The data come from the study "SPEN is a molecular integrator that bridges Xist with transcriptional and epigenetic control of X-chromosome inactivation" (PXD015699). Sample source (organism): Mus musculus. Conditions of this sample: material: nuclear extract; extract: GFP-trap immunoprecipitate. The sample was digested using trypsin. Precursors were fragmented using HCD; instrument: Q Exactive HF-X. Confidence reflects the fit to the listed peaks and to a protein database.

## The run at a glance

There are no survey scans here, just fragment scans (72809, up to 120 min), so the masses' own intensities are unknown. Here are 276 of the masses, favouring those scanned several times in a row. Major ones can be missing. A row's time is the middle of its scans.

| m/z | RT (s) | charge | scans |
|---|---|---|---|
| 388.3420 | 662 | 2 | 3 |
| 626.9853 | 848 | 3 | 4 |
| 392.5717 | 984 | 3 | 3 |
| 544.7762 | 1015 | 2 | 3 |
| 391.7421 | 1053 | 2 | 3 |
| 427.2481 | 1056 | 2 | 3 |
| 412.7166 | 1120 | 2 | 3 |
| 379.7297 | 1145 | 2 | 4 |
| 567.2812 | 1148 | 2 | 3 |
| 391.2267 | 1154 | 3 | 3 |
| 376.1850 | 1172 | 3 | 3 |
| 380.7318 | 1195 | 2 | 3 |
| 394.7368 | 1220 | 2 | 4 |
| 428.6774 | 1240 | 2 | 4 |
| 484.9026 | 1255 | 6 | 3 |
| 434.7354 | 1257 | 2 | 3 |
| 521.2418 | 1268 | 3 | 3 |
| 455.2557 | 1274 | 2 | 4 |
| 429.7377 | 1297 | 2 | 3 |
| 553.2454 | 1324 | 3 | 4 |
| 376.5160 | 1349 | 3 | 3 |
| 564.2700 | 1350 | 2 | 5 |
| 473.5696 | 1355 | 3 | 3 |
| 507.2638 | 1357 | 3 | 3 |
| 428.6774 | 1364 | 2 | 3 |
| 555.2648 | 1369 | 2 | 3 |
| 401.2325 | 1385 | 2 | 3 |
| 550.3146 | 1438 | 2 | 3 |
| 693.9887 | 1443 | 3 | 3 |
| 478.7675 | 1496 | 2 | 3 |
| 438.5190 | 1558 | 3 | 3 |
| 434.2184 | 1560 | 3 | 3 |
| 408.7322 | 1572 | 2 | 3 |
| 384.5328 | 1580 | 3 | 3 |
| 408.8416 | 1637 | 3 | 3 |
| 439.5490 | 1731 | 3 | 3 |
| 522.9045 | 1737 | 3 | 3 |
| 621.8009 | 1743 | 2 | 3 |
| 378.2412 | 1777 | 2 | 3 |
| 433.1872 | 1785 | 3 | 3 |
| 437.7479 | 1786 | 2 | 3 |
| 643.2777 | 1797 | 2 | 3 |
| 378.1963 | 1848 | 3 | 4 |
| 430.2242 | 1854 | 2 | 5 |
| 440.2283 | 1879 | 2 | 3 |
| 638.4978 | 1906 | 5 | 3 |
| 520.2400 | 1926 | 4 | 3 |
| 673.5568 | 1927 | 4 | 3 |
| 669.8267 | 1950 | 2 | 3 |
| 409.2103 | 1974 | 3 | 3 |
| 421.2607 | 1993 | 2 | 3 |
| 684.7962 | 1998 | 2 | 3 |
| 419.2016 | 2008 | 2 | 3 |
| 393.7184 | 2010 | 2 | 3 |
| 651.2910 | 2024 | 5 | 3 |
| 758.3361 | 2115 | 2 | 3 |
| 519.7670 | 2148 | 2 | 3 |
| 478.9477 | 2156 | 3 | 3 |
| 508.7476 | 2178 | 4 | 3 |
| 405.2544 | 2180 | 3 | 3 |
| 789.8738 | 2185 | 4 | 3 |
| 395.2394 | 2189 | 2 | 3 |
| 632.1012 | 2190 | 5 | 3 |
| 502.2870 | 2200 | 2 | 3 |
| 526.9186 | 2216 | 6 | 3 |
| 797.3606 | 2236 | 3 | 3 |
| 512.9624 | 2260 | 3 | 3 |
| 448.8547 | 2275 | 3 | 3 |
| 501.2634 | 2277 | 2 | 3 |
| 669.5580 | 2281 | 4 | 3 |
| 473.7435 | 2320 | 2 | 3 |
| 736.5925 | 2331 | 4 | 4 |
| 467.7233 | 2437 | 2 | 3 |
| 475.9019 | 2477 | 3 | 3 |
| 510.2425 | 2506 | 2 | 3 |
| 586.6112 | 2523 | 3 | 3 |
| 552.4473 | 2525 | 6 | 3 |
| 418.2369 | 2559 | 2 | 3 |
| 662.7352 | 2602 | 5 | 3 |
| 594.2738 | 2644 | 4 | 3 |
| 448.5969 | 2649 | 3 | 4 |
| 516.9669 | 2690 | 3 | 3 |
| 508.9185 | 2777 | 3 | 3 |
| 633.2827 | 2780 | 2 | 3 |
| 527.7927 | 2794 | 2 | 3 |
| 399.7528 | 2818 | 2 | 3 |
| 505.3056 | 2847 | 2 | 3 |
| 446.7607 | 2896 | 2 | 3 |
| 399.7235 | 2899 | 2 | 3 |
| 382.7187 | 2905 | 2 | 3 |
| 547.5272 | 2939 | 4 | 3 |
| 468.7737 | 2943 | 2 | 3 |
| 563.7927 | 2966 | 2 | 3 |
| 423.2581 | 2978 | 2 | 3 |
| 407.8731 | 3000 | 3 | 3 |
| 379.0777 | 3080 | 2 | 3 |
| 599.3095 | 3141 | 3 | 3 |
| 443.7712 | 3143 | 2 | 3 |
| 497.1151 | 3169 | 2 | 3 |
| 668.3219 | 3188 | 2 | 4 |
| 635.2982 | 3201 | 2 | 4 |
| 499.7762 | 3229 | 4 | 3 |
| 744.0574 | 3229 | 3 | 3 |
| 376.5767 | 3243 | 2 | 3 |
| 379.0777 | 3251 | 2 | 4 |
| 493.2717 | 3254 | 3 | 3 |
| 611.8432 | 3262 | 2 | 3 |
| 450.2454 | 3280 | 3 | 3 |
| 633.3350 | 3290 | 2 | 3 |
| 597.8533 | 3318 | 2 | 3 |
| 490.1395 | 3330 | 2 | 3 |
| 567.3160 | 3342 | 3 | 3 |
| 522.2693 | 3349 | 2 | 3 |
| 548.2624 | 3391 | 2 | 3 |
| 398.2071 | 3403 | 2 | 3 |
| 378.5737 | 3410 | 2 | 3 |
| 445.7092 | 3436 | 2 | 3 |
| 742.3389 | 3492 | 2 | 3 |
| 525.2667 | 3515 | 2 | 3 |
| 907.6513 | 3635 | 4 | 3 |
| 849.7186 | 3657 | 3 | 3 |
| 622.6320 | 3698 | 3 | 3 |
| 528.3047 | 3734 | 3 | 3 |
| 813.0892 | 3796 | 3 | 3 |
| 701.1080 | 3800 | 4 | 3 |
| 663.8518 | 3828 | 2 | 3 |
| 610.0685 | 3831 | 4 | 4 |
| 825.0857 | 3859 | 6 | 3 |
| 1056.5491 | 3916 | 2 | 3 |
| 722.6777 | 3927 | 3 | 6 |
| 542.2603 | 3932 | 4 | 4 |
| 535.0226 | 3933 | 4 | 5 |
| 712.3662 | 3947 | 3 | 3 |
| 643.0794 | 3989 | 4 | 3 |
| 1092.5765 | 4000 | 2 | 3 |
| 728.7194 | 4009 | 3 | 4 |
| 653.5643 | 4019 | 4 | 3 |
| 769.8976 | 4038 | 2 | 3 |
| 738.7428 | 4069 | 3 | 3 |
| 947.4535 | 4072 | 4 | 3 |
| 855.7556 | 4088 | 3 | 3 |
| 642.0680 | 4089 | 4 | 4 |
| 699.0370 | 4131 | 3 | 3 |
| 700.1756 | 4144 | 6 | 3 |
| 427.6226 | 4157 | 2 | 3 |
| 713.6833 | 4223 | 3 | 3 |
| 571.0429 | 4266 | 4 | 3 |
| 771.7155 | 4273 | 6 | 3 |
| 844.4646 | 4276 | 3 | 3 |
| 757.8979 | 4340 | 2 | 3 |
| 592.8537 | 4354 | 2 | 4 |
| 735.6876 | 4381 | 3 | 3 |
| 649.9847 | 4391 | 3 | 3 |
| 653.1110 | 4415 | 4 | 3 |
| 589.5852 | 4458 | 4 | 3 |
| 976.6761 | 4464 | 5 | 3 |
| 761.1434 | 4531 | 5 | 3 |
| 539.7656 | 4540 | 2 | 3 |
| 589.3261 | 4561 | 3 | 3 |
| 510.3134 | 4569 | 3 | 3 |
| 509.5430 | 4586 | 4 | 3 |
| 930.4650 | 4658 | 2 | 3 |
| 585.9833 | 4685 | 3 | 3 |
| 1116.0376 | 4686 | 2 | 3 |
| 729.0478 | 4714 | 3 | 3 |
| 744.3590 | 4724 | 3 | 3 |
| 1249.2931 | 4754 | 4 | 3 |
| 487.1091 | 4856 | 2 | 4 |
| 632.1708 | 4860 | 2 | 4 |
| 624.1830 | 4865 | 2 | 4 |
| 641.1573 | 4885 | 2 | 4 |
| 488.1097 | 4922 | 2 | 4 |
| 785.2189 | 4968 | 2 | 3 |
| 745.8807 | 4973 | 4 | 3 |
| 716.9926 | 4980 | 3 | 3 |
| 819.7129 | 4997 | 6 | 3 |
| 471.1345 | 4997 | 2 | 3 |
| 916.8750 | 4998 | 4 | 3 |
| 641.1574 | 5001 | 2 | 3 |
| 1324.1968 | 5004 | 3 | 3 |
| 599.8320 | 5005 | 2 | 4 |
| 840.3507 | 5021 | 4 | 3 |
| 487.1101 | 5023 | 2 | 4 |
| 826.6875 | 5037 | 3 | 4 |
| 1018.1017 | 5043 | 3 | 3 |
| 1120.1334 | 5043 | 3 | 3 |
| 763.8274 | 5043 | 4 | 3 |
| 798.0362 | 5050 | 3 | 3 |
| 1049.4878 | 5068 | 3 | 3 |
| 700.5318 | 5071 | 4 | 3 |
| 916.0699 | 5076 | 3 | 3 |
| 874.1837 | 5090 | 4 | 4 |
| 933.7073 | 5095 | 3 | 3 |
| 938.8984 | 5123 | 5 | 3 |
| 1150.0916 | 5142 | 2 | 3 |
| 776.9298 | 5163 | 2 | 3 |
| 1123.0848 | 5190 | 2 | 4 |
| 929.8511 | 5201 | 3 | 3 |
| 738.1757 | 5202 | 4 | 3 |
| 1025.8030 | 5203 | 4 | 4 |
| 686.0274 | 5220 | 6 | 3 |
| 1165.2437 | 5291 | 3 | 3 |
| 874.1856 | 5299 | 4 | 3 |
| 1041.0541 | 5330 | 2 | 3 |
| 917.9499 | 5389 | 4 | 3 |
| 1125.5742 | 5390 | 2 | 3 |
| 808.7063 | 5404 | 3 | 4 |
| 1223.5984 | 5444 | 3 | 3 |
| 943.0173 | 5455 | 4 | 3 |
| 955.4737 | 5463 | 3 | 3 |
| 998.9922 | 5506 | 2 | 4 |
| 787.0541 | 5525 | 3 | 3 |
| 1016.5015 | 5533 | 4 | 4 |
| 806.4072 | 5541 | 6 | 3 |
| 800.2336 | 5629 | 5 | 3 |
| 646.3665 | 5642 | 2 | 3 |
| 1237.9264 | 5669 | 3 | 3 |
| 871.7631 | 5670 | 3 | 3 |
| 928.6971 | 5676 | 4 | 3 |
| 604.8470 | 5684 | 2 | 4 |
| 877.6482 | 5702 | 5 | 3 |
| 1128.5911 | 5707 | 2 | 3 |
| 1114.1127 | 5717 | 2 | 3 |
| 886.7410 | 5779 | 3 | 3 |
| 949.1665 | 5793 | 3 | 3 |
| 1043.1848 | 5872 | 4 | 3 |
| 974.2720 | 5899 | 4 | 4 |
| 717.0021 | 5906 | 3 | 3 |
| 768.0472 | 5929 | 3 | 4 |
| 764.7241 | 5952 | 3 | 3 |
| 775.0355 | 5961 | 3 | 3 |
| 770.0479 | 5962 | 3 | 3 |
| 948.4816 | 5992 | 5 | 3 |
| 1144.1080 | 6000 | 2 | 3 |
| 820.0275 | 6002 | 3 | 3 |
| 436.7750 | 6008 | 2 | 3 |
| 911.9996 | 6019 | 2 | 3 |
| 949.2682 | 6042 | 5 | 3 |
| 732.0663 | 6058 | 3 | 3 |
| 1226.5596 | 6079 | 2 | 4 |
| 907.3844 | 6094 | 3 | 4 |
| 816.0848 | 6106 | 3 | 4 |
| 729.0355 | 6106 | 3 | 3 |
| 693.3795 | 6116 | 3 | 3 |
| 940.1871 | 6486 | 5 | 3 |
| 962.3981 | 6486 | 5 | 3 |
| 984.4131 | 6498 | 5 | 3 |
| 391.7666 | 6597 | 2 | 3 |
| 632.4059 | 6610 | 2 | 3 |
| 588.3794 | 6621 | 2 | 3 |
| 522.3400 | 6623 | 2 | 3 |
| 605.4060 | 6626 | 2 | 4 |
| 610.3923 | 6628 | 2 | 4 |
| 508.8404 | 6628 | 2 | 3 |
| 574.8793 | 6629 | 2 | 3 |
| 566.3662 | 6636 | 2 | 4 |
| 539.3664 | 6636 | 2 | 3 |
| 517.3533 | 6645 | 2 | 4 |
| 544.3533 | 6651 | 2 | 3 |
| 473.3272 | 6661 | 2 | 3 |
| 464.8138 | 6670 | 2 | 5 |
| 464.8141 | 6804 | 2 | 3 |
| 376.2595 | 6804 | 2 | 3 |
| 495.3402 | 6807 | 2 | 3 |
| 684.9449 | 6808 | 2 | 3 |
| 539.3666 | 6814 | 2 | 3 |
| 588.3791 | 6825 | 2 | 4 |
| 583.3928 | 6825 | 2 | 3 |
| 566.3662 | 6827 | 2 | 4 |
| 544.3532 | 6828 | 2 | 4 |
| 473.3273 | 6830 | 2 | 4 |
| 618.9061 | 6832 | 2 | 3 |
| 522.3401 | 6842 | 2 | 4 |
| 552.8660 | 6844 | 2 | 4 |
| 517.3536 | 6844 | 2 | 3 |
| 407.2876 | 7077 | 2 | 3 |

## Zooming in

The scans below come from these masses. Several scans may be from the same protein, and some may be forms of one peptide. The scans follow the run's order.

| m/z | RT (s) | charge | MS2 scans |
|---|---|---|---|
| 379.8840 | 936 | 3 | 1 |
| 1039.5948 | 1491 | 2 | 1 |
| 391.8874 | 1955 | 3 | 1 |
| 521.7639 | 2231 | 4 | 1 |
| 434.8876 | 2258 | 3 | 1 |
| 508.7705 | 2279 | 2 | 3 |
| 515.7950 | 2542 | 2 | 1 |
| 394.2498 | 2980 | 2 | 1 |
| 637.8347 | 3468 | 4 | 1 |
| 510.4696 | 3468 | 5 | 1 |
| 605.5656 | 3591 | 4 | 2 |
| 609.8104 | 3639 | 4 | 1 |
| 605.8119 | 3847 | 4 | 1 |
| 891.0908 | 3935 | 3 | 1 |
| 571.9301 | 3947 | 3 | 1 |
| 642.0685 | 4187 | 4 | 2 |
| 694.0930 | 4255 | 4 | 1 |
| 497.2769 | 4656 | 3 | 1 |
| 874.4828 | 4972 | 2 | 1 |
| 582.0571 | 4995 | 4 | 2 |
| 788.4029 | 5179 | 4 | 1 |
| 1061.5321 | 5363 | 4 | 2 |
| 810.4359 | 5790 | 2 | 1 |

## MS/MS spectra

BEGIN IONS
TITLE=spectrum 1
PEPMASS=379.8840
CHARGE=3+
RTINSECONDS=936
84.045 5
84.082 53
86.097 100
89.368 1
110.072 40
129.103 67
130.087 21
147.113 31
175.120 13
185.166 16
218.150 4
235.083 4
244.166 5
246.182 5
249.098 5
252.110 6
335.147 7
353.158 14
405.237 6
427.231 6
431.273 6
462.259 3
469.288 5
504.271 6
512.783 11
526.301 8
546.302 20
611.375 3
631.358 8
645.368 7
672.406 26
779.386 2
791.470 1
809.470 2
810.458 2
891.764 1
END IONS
Peak annotations: immonium L/I at 86.097, y1-18 at 129.103, immonium K-17 at 84.082, immonium H at 110.072, y1 at 147.113, y6 at 672.406, y1-17 at 130.087, TNH internal at 353.158, y9^2 at 512.783, PSNKV internal at 526.301, TNH-18 internal at 335.147, PSNK internal at 427.231, NH internal at 252.110, y9-17^2 at 504.271, y7^2 at 405.237, y2 at 246.182, y8^2 at 462.259, y7 at 809.470
ID: ITNHPSNKVK
Probability correct: 0.99
Source protein: Methyl-CpG-binding domain protein 3 (Mbd3, Q9Z2D8)

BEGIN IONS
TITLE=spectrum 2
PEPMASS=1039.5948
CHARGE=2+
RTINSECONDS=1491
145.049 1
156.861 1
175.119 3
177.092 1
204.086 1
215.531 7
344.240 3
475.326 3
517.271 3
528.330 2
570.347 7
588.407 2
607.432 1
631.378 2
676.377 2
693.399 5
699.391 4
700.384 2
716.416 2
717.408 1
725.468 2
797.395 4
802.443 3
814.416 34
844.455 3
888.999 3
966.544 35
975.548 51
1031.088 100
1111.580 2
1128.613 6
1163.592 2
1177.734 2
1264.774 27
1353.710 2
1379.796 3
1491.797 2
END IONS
Peak annotations: precursor-17^2 at 1031.088, b18^2 at 966.544, b7 at 814.416, y12 at 1264.774, b5 at 570.347, b10 at 1128.613, b7-17 at 797.395, b6 at 699.391, b16-17^2 at 844.455, y13 at 1379.796, b15^2 at 802.443, y4 at 475.326, y6 at 725.468, y5 at 588.407, b13 at 1353.710, b10-17 at 1111.580, y11 at 1177.734
ID: RAVSREDSVKPGAHLTVKK
Probability correct: 0.99
Source protein: Heterogeneous nuclear ribonucleoprotein A3 (Hnrnpa3, Q8BG05)

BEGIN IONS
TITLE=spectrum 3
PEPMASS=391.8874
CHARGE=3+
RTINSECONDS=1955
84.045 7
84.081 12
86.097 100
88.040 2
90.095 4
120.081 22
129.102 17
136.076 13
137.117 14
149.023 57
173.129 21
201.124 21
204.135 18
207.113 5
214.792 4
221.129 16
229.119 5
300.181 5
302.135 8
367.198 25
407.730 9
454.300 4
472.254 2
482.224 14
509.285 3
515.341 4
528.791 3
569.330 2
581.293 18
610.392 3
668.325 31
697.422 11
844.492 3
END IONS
Peak annotations: immonium F at 120.081, a2 at 201.124, y1-18 at 137.117, immonium Y at 136.076, y6 at 697.422, immonium E-18 at 84.045, b2 at 229.119, y3 at 454.300, y5 at 610.392, y9-18^2 at 528.791, y7 at 844.492
ID: VETFSGVYK[Label:13C(6)15N(2)]K[Label:13C(6)15N(2)]
Probability correct: 0.80
Source protein: Small ribosomal subunit protein eS7 (Rps7, P62082), if the peptide is right

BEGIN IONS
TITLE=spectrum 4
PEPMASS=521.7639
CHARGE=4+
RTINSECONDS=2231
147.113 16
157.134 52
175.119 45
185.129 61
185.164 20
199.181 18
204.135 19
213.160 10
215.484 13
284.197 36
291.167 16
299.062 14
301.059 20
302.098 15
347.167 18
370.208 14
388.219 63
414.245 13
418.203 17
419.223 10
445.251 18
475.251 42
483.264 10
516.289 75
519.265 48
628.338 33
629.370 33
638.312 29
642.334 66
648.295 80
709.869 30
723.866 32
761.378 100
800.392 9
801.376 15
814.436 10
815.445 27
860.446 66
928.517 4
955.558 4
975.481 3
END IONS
Peak annotations: b12^2 at 642.334, y4 at 388.219, b10^2 at 519.265, y5 at 475.251, b13^2 at 723.866, y6 at 638.312, y2 at 204.135, y3 at 291.167, y1 at 147.113, y7 at 801.376, y4-18 at 370.208, b4 at 414.245, b5-18 at 483.264
ID: RSGLSAGHRDVFYYSPSGK
Probability correct: 0.99
Source protein: Methyl-CpG-binding domain protein 3 (Mbd3, Q9Z2D8)

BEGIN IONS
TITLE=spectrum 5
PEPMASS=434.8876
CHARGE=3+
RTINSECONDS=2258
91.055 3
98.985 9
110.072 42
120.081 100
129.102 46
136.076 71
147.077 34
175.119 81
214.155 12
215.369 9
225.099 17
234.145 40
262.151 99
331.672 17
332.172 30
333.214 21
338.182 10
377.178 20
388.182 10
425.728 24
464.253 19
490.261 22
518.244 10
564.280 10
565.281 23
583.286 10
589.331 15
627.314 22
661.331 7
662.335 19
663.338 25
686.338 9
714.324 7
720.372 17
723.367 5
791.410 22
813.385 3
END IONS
Peak annotations: y2 at 262.151, y1 at 175.119, immonium H at 110.072, a2 at 147.077, y7 at 791.410, y4 at 490.261, y3 at 377.178, SH internal at 225.099, y6 at 720.372, y5 at 589.331, b6 at 583.286, LSH internal at 338.182, b7 at 714.324, b8 at 813.385
ID: SSLSHAMVIDSR
Probability correct: 0.99
Source protein: Sorting and assembly machinery component 50 homolog (Samm50, Q8BGH2)

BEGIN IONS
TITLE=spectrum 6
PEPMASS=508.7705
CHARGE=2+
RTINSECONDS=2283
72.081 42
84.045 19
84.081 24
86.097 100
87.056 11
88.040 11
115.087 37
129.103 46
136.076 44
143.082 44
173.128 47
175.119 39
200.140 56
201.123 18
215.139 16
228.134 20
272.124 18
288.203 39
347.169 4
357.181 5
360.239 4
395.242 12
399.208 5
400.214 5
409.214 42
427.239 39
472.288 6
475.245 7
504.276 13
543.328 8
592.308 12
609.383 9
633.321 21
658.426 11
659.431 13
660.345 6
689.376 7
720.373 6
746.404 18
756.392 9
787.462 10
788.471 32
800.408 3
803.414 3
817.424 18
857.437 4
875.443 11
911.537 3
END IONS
Peak annotations: nothing assigned
ID: no reliable match

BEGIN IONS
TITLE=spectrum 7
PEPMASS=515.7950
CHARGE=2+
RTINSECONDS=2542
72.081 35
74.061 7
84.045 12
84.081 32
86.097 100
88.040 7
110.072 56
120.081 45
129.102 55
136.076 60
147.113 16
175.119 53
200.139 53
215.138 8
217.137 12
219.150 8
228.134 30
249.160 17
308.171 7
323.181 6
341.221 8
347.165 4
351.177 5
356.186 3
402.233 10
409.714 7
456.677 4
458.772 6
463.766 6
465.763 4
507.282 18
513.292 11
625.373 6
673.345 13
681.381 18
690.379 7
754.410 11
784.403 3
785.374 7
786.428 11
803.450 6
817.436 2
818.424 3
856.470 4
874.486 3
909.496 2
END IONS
Peak annotations: immonium L/I at 86.097, a2 at 200.139, y1 at 175.119, immonium V at 72.081, b2 at 228.134, precursor-17^2 at 507.282, y5-17 at 673.345, immonium E-18 at 84.045, y6-17 at 786.428, y6^2 at 402.233, b3 at 341.221, y5 at 690.379, y6 at 803.450, y7^2 at 458.772, b7 at 856.470
ID: NLIEVMRR
Probability correct: 0.45
Source protein: Sorting and assembly machinery component 50 homolog (Samm50, Q8BGH2), if the peptide is right

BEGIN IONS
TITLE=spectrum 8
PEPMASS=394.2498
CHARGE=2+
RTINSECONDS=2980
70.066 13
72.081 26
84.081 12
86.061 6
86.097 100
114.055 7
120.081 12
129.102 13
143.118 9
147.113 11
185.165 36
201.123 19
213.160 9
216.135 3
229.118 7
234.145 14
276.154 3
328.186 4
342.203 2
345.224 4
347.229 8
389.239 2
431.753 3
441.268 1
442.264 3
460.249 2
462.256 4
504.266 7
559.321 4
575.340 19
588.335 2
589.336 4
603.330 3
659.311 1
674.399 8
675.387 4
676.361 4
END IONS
Peak annotations: immonium L/I at 86.097, a2 at 185.165, immonium V at 72.081, IS internal at 201.123, y5 at 575.340, y2 at 234.145, y1-18 at 129.102, immonium K-17 at 84.081, y1 at 147.113, b2 at 213.160, y3 at 347.229, ID internal at 229.118, y4 at 462.256, y2-18 at 216.135, IID internal at 342.203, b4 at 441.268
ID: VIIDISK
Probability correct: 0.95
Source protein: Gem-associated protein 5 (Gemin5, Q8BX17) (or a close relative)

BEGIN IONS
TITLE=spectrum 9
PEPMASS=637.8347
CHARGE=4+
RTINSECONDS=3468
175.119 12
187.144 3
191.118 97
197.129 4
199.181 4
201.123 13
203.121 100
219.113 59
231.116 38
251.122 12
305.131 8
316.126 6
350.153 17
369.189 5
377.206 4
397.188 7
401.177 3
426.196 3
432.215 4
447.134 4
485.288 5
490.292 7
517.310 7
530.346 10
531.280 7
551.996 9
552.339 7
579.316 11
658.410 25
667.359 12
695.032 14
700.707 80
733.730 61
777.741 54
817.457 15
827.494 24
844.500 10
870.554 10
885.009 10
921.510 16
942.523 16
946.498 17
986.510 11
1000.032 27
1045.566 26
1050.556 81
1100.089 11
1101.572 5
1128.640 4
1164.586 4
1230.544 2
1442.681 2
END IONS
Peak annotations: MV-28 internal at 203.121, a2 at 191.118, y17^2 at 1050.556, y17^3 at 700.707, y18^3 at 733.730, b2 at 219.113, MV internal at 231.116, y16^2 at 1000.032, y13^2 at 827.494, b3 at 350.153, y15^2 at 942.523, VT internal at 201.123, y18^2 at 1100.089, y14^2 at 885.009, y7 at 870.554, y4 at 530.346, y13^3 at 551.996, TDDD internal at 447.134, y9 at 1128.640
ID: AFMVTDDDIRKQEELVQQVRK
Probability correct: 0.99
Source protein: Methyl-CpG-binding domain protein 3 (Mbd3, Q9Z2D8)

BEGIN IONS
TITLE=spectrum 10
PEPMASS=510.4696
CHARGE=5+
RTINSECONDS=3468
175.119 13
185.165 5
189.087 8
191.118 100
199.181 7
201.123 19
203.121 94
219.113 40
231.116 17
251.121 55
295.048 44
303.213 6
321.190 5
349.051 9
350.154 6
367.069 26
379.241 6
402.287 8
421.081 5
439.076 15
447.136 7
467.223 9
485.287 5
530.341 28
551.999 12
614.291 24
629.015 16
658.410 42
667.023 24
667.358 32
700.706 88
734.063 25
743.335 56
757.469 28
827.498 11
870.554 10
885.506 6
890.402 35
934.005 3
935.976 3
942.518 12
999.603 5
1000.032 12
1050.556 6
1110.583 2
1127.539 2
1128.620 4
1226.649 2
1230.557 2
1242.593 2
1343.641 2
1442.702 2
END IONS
Same neutral mass as scan 9, at another charge and at about the same time. Recurring here: that scan's y4, y7, y13^2, y13^3, y15^2, y16^2, y17^2 and y17^3.
Peak annotations: a2 at 191.118, MV-28 internal at 203.121, y17^3 at 700.706, b2 at 219.113, y16^3 isotope at 667.358, y6 at 757.469, y4 at 530.341, y16^3 at 667.023, VT internal at 201.123, MV internal at 231.116, y16^2 at 1000.032, y15^2 at 942.518, y13^3 at 551.999, y13^2 at 827.498, y7 at 870.554, y3 at 402.287, TDDD internal at 447.136, y17^2 at 1050.556, y6^2 at 379.241, b3 at 350.154, y2 at 303.213, y8 at 999.603, y5-17^2 at 321.190, y15-17^2 at 934.005
ID: AFMVTDDDIRKQEELVQQVRK
Probability correct: 0.99
Source protein: Methyl-CpG-binding domain protein 3 (Mbd3, Q9Z2D8)
Likely co-fragmented peptide: MFEFYER/2 at m/z 511.23, with y1 at 175.119, y3 at 467.223, y4 at 614.291, y5 at 743.335, y6 at 890.402

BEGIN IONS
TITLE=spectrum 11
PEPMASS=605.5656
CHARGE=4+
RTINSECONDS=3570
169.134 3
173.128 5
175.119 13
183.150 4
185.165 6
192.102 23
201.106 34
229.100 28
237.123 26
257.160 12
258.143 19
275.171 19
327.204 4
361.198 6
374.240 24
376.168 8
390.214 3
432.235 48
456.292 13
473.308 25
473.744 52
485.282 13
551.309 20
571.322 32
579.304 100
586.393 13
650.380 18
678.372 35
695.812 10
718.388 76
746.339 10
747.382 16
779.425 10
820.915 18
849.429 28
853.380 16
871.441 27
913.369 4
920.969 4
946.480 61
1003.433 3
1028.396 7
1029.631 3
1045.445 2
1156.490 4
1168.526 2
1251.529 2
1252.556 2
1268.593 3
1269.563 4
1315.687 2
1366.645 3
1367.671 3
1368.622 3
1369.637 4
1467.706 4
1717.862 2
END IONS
Peak annotations: b5 at 579.304, b4 at 432.235, b6 at 678.372, y15^2 at 871.441, y4 at 473.308, y3 at 374.240, a5 at 551.309, y2 at 275.171, y2-17 at 258.143, a6 at 650.380, y14^2 at 820.915, b15^2 at 853.380, y13^2 at 747.382, y5 at 586.393, y2-18 at 257.160, b7 at 779.425, b12^2 at 695.812, b13^2 at 746.339, b3 at 361.198, y16^2 at 920.969, VVQ internal at 327.204, b7^2 at 390.214, y9 at 1029.631
ID: RGFAFVTFD[Dehydrated]DHDTVDKIVVQK
Probability correct: 0.30
Alternative assignments: RGFAFVTFDD[Dehydrated]HDTVDKIVVQK 0.30; RGFAFVTFDDHD[Dehydrated]TVDKIVVQK 0.30
The fragments leave the site open.
Source protein: Heterogeneous nuclear ribonucleoprotein A3 (Hnrnpa3, Q8BG05)

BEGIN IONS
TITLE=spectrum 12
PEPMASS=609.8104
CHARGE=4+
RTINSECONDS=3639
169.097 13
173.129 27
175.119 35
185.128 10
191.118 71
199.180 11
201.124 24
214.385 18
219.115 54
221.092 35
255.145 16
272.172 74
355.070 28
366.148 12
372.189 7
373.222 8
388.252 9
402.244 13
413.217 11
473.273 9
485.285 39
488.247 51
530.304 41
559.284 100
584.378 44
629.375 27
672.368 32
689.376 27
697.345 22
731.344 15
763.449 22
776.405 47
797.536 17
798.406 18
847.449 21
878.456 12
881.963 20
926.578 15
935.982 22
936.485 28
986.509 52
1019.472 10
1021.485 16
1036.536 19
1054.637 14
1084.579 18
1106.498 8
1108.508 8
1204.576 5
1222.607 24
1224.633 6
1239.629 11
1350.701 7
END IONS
Peak annotations: a2 at 191.118, b2 at 219.115, y16^2 at 986.509, y4 at 530.304, y1 at 175.119, y15^2 isotope at 936.485, y5 at 629.375, y12^2 at 763.449, y15^2 at 935.982, y3 at 402.244, y14^2 at 878.456, b3 at 366.148
ID: AFM[Oxidation]VTDDDIRKQEELVQQVR
Probability correct: 0.99
Source protein: Methyl-CpG-binding domain protein 3 (Mbd3, Q9Z2D8)
Likely co-fragmented peptide: KPSPAESPELWKPFPAIASEPR/4 at m/z 609.32, with y2 at 272.172, y4 at 488.247, y5 at 559.284, y6 at 672.368, b10 at 1036.536, y10 at 1084.579, b11 at 1222.607, b12 at 1350.701

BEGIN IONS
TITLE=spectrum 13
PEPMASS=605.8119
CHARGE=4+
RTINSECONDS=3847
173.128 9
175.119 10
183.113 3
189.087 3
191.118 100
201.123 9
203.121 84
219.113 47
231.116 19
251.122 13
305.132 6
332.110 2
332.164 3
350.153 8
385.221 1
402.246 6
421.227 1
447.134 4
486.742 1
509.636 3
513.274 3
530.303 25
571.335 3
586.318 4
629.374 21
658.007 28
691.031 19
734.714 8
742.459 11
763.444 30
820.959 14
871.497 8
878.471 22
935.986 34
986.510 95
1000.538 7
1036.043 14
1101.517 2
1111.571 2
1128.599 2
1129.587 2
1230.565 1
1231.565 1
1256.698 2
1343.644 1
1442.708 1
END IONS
Against scan 12, this peptide measures about 15.99 Da lighter. The peaks in common include scan 12's y1, y3, y4, y5, y12^2, y14^2, y15^2 and y16^2. Moved by the same mass: scan 12's b3 to 350.153.
Peak annotations: a2 at 191.118, y16^2 at 986.510, MV-28 internal at 203.121, b2 at 219.113, y15^2 at 935.986, y12^2 at 763.444, y16^3 at 658.007, y4 at 530.303, y14^2 at 878.471, y5 at 629.374, y17^3 at 691.031, MV internal at 231.116, y13^2 at 820.959, y17^2 at 1036.043, y6 at 742.459, y1 at 175.119, VT-28 internal at 173.128, VT internal at 201.123, y7 at 871.497, b3 at 350.153, y18^3 at 734.714, y8 at 1000.538, y3 at 402.246, TDDD internal at 447.134, y4-17 at 513.274, VT-18 internal at 183.113, MVT internal at 332.164, y9 at 1128.599, y10 at 1256.698, TDD internal at 332.110, y9-17 at 1111.571, y3-17 at 385.221
ID: AFMVTDDDIRKQEELVQQVR
Probability correct: 0.99
Source protein: Methyl-CpG-binding domain protein 3 (Mbd3, Q9Z2D8)

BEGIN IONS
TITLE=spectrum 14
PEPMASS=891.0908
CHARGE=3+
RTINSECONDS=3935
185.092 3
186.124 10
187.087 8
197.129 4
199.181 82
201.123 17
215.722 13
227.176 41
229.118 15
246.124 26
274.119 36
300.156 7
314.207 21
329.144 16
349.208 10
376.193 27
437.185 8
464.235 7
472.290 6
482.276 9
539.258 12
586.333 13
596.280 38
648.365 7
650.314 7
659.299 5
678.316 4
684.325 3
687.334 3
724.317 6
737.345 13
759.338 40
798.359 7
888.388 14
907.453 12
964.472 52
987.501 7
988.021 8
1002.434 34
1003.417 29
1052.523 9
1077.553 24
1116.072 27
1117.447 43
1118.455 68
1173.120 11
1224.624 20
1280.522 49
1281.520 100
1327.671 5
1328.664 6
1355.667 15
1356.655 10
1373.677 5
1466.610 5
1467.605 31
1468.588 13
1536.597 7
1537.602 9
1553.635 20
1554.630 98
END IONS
Peak annotations: y9 at 964.472, b9 at 1002.434, y10 at 1077.553, y11 at 1224.624, a2 at 201.123, b2 at 229.118, y12 at 1355.667, y6 at 737.345, y8 at 907.453, y3 at 349.208, y4 at 464.235, y5 at 650.314, b3 at 300.156, b13^2 at 724.317
ID: IDASKNEEDEGKMFIGGLSWDTTK
Probability correct: 0.99
Source protein: a variant or close relative of Heterogeneous nuclear ribonucleoprotein D0 (Hnrnpd, Q60668)
Likely co-fragmented peptide: LISWYDNEYGYSNR/2 at m/z 890.40, with b2 at 227.176, b3 at 314.207, y3 at 376.193, y4 at 539.258, y5 at 596.280, y6 at 759.338, y7 at 888.388, y9 at 1117.447, y10 at 1280.522, y12 at 1553.635

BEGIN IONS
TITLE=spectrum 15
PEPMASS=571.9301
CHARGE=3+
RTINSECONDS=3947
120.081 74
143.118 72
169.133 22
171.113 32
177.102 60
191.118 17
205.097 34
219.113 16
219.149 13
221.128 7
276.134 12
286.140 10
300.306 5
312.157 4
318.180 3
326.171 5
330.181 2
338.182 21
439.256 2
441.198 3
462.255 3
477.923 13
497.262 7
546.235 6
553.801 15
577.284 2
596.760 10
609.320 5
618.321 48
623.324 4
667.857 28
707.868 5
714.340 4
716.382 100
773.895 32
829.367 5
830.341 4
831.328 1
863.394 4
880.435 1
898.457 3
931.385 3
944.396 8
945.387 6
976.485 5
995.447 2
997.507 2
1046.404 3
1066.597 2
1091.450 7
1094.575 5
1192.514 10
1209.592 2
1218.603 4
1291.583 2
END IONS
Peak annotations: immonium F at 120.081, a2 at 177.102, b2 at 205.097, b3 at 276.134, y10^2 at 596.760, y10 at 1192.514, y8 at 944.396, y9 at 1091.450, y9^2 at 546.235, y7 at 829.367, y6 at 714.340, b6 at 623.324, y4 at 462.255, AFV internal at 318.180, y5 at 577.284, y11 at 1291.583
ID: GFAFVTFDDHDTVDK
Probability correct: 0.99
Source protein: Heterogeneous nuclear ribonucleoprotein A3 (Hnrnpa3, Q8BG05)

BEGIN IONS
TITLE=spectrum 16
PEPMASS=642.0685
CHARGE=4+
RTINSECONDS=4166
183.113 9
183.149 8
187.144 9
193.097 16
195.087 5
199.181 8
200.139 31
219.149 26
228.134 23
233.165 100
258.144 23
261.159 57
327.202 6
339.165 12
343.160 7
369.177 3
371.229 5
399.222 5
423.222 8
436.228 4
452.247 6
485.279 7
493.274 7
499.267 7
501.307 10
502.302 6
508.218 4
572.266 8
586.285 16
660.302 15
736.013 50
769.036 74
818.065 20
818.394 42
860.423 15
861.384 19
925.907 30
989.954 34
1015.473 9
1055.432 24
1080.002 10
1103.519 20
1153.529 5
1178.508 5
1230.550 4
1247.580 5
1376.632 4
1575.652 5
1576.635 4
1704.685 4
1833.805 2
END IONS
Peak annotations: a2 at 233.165, y19^3 at 769.036, b2 at 261.159, y18^3 at 736.013, y20^3 isotope at 818.394, y15^2 at 989.954, NL-28 internal at 200.139, y14^2 at 925.907, NL internal at 228.134, y2-18 at 258.144, y18^2 at 1103.519, y20^3 at 818.065, y13^2 at 861.384, y4 at 586.285, y15^3 at 660.302, y3 at 423.222, VGGI internal at 327.202, IKE internal at 371.229, y10 at 1376.632
ID: IFVGGIKEDTEEYNLRDYFEK
Probability correct: 0.90
Source protein: Heterogeneous nuclear ribonucleoprotein A3 (Hnrnpa3, Q8BG05)

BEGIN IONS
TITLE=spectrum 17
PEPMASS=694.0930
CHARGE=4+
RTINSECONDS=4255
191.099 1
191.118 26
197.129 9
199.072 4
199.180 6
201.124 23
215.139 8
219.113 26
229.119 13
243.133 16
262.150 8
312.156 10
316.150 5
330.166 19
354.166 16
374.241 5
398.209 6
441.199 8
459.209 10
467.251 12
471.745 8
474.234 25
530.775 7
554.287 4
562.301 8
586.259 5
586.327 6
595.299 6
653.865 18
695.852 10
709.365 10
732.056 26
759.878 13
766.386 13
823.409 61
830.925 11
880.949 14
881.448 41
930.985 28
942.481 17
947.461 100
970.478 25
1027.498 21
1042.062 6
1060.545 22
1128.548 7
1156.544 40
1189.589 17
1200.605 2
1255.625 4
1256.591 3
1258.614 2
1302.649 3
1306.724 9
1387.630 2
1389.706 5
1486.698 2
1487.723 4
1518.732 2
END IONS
Peak annotations: y8 at 947.461, b7 at 823.409, b10 at 1156.544, b3-18^2 at 191.118, b8 at 970.478, y8^2 at 474.234, SI internal at 201.124, y9 at 1060.545, b9 at 1027.498, ESI internal at 330.166, y10 at 1189.589, a8 at 942.481, IE internal at 243.133, y13^2 at 759.878, b6 at 766.386, EV internal at 229.119, ESI-18 internal at 312.156, ESIE internal at 459.209, b5 at 709.365, IE-28 internal at 215.139, b4 at 562.301, a10 at 1128.548, y9^2 at 530.775, y10^2 at 595.299, y5-18 at 586.327, y12 at 1389.706, VES internal at 316.150, y13 at 1518.732
ID: IREYFGGFGEVESIELPMDNKTNK
Probability correct: 0.99
Source protein: Heterogeneous nuclear ribonucleoprotein D0 (Hnrnpd, Q60668)

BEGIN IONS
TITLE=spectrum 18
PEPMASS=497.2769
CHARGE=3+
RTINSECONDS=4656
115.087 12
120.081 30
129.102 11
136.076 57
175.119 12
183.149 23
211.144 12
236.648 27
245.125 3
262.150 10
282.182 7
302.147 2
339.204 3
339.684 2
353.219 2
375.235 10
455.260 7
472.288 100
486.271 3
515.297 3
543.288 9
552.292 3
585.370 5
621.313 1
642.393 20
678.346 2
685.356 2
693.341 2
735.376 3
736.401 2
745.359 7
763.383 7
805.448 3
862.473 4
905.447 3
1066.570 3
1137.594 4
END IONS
Peak annotations: y4 at 472.288, immonium Y at 136.076, immonium F at 120.081, y4^2 at 236.648, PL-28 internal at 183.149, y6 at 642.393, PL internal at 211.144, y1 at 175.119, a2 at 115.087, y2 at 262.150, y3 at 375.235, PLAGFG internal at 543.288, y4-17 at 455.260, APL internal at 282.182, y5 at 585.370, y8 at 862.473, y11 at 1137.594, y2-17 at 245.125, b10 at 905.447, PLAGF internal at 486.271, PLAG internal at 339.204, y10 at 1066.570, y7 at 805.448, b8 at 685.356, b4 at 353.219
ID: AAPLAGFGYGLPISR
Probability correct: 0.99
Source protein: [Pyruvate dehydrogenase (acetyl-transferring)] kinase isozyme 3, mitochondrial (Pdk3, Q922H2)

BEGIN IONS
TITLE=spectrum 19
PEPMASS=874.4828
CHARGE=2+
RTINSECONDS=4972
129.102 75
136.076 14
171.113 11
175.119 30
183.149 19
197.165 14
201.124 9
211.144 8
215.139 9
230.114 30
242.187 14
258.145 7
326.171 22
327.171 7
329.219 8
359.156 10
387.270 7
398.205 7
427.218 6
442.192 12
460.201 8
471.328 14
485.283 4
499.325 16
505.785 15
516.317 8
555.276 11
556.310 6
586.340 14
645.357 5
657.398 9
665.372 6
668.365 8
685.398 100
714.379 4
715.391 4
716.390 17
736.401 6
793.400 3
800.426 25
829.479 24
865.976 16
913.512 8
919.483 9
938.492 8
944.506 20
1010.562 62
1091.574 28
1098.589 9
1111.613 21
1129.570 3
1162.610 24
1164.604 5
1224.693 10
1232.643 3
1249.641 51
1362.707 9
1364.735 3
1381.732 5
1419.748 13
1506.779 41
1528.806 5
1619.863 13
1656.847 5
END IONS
Peak annotations: y11 at 1249.641, y14 at 1506.779, y1 at 175.119, y9 at 1091.574, y7 at 829.479, y10 at 1162.610, y8 at 944.506, y6 at 716.390, b5 at 499.325, precursor-17^2 at 865.976, a5 at 471.328, b2 at 242.187, y13 at 1419.748, y15 at 1619.863, b9 at 919.483, b7 at 657.398, y4 at 516.317, b3 at 329.219, LSG internal at 258.145, y3 at 387.270, y5 at 645.357, b12 at 1232.643
ID: KLSGLSAFDIAEELVR
Probability correct: 0.99
Source protein: Methyl-CpG-binding domain protein 3 (Mbd3, Q9Z2D8)

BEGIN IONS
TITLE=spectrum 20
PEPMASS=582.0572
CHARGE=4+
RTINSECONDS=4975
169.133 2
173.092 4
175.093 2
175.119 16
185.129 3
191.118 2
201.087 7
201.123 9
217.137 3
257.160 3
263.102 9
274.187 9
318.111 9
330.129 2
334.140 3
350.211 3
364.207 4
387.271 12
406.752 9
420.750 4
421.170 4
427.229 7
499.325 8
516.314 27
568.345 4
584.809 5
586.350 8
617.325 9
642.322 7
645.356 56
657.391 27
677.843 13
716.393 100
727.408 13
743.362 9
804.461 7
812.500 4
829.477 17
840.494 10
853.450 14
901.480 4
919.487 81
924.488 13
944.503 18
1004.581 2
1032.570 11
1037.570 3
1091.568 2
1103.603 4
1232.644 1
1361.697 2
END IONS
Peak annotations: y6 at 716.393, y1 at 175.119, y7 at 853.450, y8 at 924.488, b6 at 727.408, y12^2 at 677.843, b7 at 840.494, y13^2 at 743.362, y5 at 617.325, MAD internal at 318.111, y7^2 at 427.229, y11^2 at 642.322, y10^2 at 584.809, a7 at 812.500, b6^2 at 364.207, b7^2 at 420.750, y9 at 1037.570, EEA internal at 330.129
ID: KRLEEALMADMLAHVEELAR
Probability correct: 0.99
Source protein: Methyl-CpG-binding domain protein 3 (Mbd3, Q9Z2D8)

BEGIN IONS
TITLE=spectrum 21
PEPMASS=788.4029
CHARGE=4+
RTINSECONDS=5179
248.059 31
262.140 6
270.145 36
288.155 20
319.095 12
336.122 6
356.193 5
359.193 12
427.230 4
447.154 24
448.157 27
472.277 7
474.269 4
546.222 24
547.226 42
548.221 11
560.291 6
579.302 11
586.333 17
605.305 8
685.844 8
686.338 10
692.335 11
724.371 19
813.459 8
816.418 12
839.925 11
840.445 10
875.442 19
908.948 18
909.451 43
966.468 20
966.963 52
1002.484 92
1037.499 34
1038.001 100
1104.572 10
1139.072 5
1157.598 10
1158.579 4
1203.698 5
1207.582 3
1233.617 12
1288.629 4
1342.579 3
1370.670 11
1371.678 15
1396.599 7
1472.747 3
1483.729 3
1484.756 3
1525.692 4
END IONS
Peak annotations: y16^2 at 875.442, y15^2 at 839.925, b10^2 at 579.302, b10 at 1157.598, y4 at 472.277, y15^3 at 560.291, y2 at 262.140, b11 at 1288.629, b13 at 1472.747
ID: KRLEEALMADMLAHVEELARDGEAPLDK
Probability correct: 0.60
Source protein: Methyl-CpG-binding domain protein 3 (Mbd3, Q9Z2D8), if the peptide is right

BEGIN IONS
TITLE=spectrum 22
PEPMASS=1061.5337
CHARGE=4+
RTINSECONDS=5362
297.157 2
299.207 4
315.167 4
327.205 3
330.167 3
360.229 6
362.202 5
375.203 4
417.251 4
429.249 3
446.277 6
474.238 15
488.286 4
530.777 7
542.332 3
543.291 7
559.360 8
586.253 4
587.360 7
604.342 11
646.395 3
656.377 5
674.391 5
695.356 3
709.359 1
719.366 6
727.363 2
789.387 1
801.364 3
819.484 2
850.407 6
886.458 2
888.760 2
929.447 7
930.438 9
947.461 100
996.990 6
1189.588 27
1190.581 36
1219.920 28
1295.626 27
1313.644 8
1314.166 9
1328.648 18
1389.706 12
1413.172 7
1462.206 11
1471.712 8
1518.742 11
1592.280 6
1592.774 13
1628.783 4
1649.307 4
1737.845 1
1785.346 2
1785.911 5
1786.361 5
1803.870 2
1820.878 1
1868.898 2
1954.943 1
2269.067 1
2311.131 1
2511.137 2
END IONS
Relative to scan 17, the neutral mass is about 1469.76 Da heavier. Shared peaks include scan 17's y8, y8^2, y9^2, y10, y12 and y13.
Peak annotations: y8 at 947.461, y31^3 at 1190.581, y10 at 1189.588, y8^2 at 474.238, b29^2 isotope at 1592.774, y12 at 1389.706, b27-18^2 at 1462.206, y5 at 604.342, y13 at 1518.742, y8-17 at 930.438, b24^2 at 1313.644, a6 at 559.360, y9^2 at 530.777, b6 at 587.360, y8-18 at 929.447, b3 at 360.229, b29^2 at 1592.280, y7 at 850.407, y6 at 719.366, b7 at 674.391, y3 at 362.202, b7-18 at 656.377, GGLS internal at 315.167, b4 at 417.251, y28^2 at 1628.783, a7 at 646.395, VGGL internal at 327.205, ESI internal at 330.167, y12^2 at 695.356, b14-17^2 at 727.363, y31^2 at 1785.346, b9 at 886.458, b34-17^2 at 1868.898, y16 at 1803.870
ID: IFVGGLSPDTPEEKIREYFGGFGEVESIELPMDNKTNK
Probability correct: 0.90
Source protein: Heterogeneous nuclear ribonucleoprotein D0 (Hnrnpd, Q60668)

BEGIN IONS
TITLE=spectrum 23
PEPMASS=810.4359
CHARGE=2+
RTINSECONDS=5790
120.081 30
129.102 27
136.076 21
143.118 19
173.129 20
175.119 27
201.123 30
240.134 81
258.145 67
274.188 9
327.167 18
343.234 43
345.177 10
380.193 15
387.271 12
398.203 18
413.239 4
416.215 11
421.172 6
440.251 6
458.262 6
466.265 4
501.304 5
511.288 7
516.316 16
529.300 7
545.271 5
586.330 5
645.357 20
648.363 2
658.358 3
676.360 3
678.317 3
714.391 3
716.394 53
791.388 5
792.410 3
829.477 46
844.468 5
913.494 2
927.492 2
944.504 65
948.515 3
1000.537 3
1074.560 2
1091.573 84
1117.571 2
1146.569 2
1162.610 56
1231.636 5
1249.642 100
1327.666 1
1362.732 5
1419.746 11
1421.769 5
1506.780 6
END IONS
Relative to scan 19, the neutral mass is about 128.09 Da lighter. Shared peaks include that scan's y6, y7, y8, y9, y10, y11, y13 and y14. Moved by the same mass: that scan's b3 to 201.123 (b2 here), b7 to 529.300 (b6 here), b9 to 791.388 (b8 here).
Peak annotations: y11 at 1249.642, y9 at 1091.573, b3-18 at 240.134, b3 at 258.145, y8 at 944.504, y10 at 1162.610, y6 at 716.394, y7 at 829.477, b2 at 201.123, immonium F at 120.081, y1 at 175.119, y5 at 645.357, a2 at 173.129, y4 at 516.316, y3 at 387.271, y13 at 1419.746, SGLS internal at 345.177, y2 at 274.188, b6-18 at 511.288, b6 at 529.300, SAFD internal at 421.172, y14 at 1506.780, b5 at 458.262, b5-18 at 440.251, b8 at 791.388, y11-18 at 1231.636, a6 at 501.304, y12 at 1362.732, b7 at 676.360, b7-18 at 658.358
ID: LSGLSAFDIAEELVR
Probability correct: 0.99
Source protein: Methyl-CpG-binding domain protein 3 (Mbd3, Q9Z2D8)

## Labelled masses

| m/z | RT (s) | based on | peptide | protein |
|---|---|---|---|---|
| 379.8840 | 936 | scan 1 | ITNHPSNKVK | Mbd3 |
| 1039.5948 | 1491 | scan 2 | RAVSREDSVKPGAHLTVKK | Hnrnpa3 |
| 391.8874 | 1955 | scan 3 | VETFSGVYK[Label:13C(6)15N(2)]K[Label:13C(6)15N(2)] (uncertain) | Rps7, if the peptide is right |
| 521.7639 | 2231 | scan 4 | RSGLSAGHRDVFYYSPSGK | Mbd3 |
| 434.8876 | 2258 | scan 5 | SSLSHAMVIDSR | Samm50 |
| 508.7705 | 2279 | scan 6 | unassigned | - |
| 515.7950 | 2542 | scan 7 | NLIEVMRR (only a guess) | Samm50, if the peptide is right |
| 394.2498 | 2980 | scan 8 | VIIDISK | Gemin5 (or a close relative) |
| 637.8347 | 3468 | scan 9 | AFMVTDDDIRKQEELVQQVRK | Mbd3 |
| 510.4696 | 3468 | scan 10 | AFMVTDDDIRKQEELVQQVRK | Mbd3 |
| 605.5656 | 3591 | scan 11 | RGFAFVTFD[Dehydrated]DHDTVDKIVVQK (site uncertain) | Hnrnpa3 |
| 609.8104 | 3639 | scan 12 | AFM[Oxidation]VTDDDIRKQEELVQQVR | Mbd3 |
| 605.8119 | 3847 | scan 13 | AFMVTDDDIRKQEELVQQVR | Mbd3 |
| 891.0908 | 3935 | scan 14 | IDASKNEEDEGKMFIGGLSWDTTK | a variant or close relative of Hnrnpd |
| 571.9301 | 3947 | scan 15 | GFAFVTFDDHDTVDK | Hnrnpa3 |
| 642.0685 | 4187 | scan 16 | IFVGGIKEDTEEYNLRDYFEK | Hnrnpa3 |
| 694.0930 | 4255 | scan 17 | IREYFGGFGEVESIELPMDNKTNK | Hnrnpd |
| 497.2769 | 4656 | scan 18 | AAPLAGFGYGLPISR | Pdk3 |
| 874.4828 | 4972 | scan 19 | KLSGLSAFDIAEELVR | Mbd3 |
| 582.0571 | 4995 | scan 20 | KRLEEALMADMLAHVEELAR | Mbd3 |
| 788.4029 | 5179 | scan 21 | KRLEEALMADMLAHVEELARDGEAPLDK (uncertain) | Mbd3, if the peptide is right |
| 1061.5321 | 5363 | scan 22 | IFVGGLSPDTPEEKIREYFGGFGEVESIELPMDNKTNK | Hnrnpd |
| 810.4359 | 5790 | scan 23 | LSGLSAFDIAEELVR | Mbd3 |

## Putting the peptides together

- Scans 1, 4, 9, 10, 12, 13, 19, 20 and 23: 7 peptides of Methyl-CpG-binding domain protein 3 (Mbd3, Q9Z2D8). These scans cover residues 23-41, 115-124, 142-157 and 217-256 of its 285 residues. Scan 21 may belong here too.
- Scans 2, 11, 15 and 16: 4 peptides of Heterogeneous nuclear ribonucleoprotein A3 (Hnrnpa3, Q8BG05). These scans cover residues 109-148 and 167-187 of its 379 residues.
- Scans 14, 17 and 22: 3 peptides of Heterogeneous nuclear ribonucleoprotein D0 (Hnrnpd, Q60668) or of its close relatives.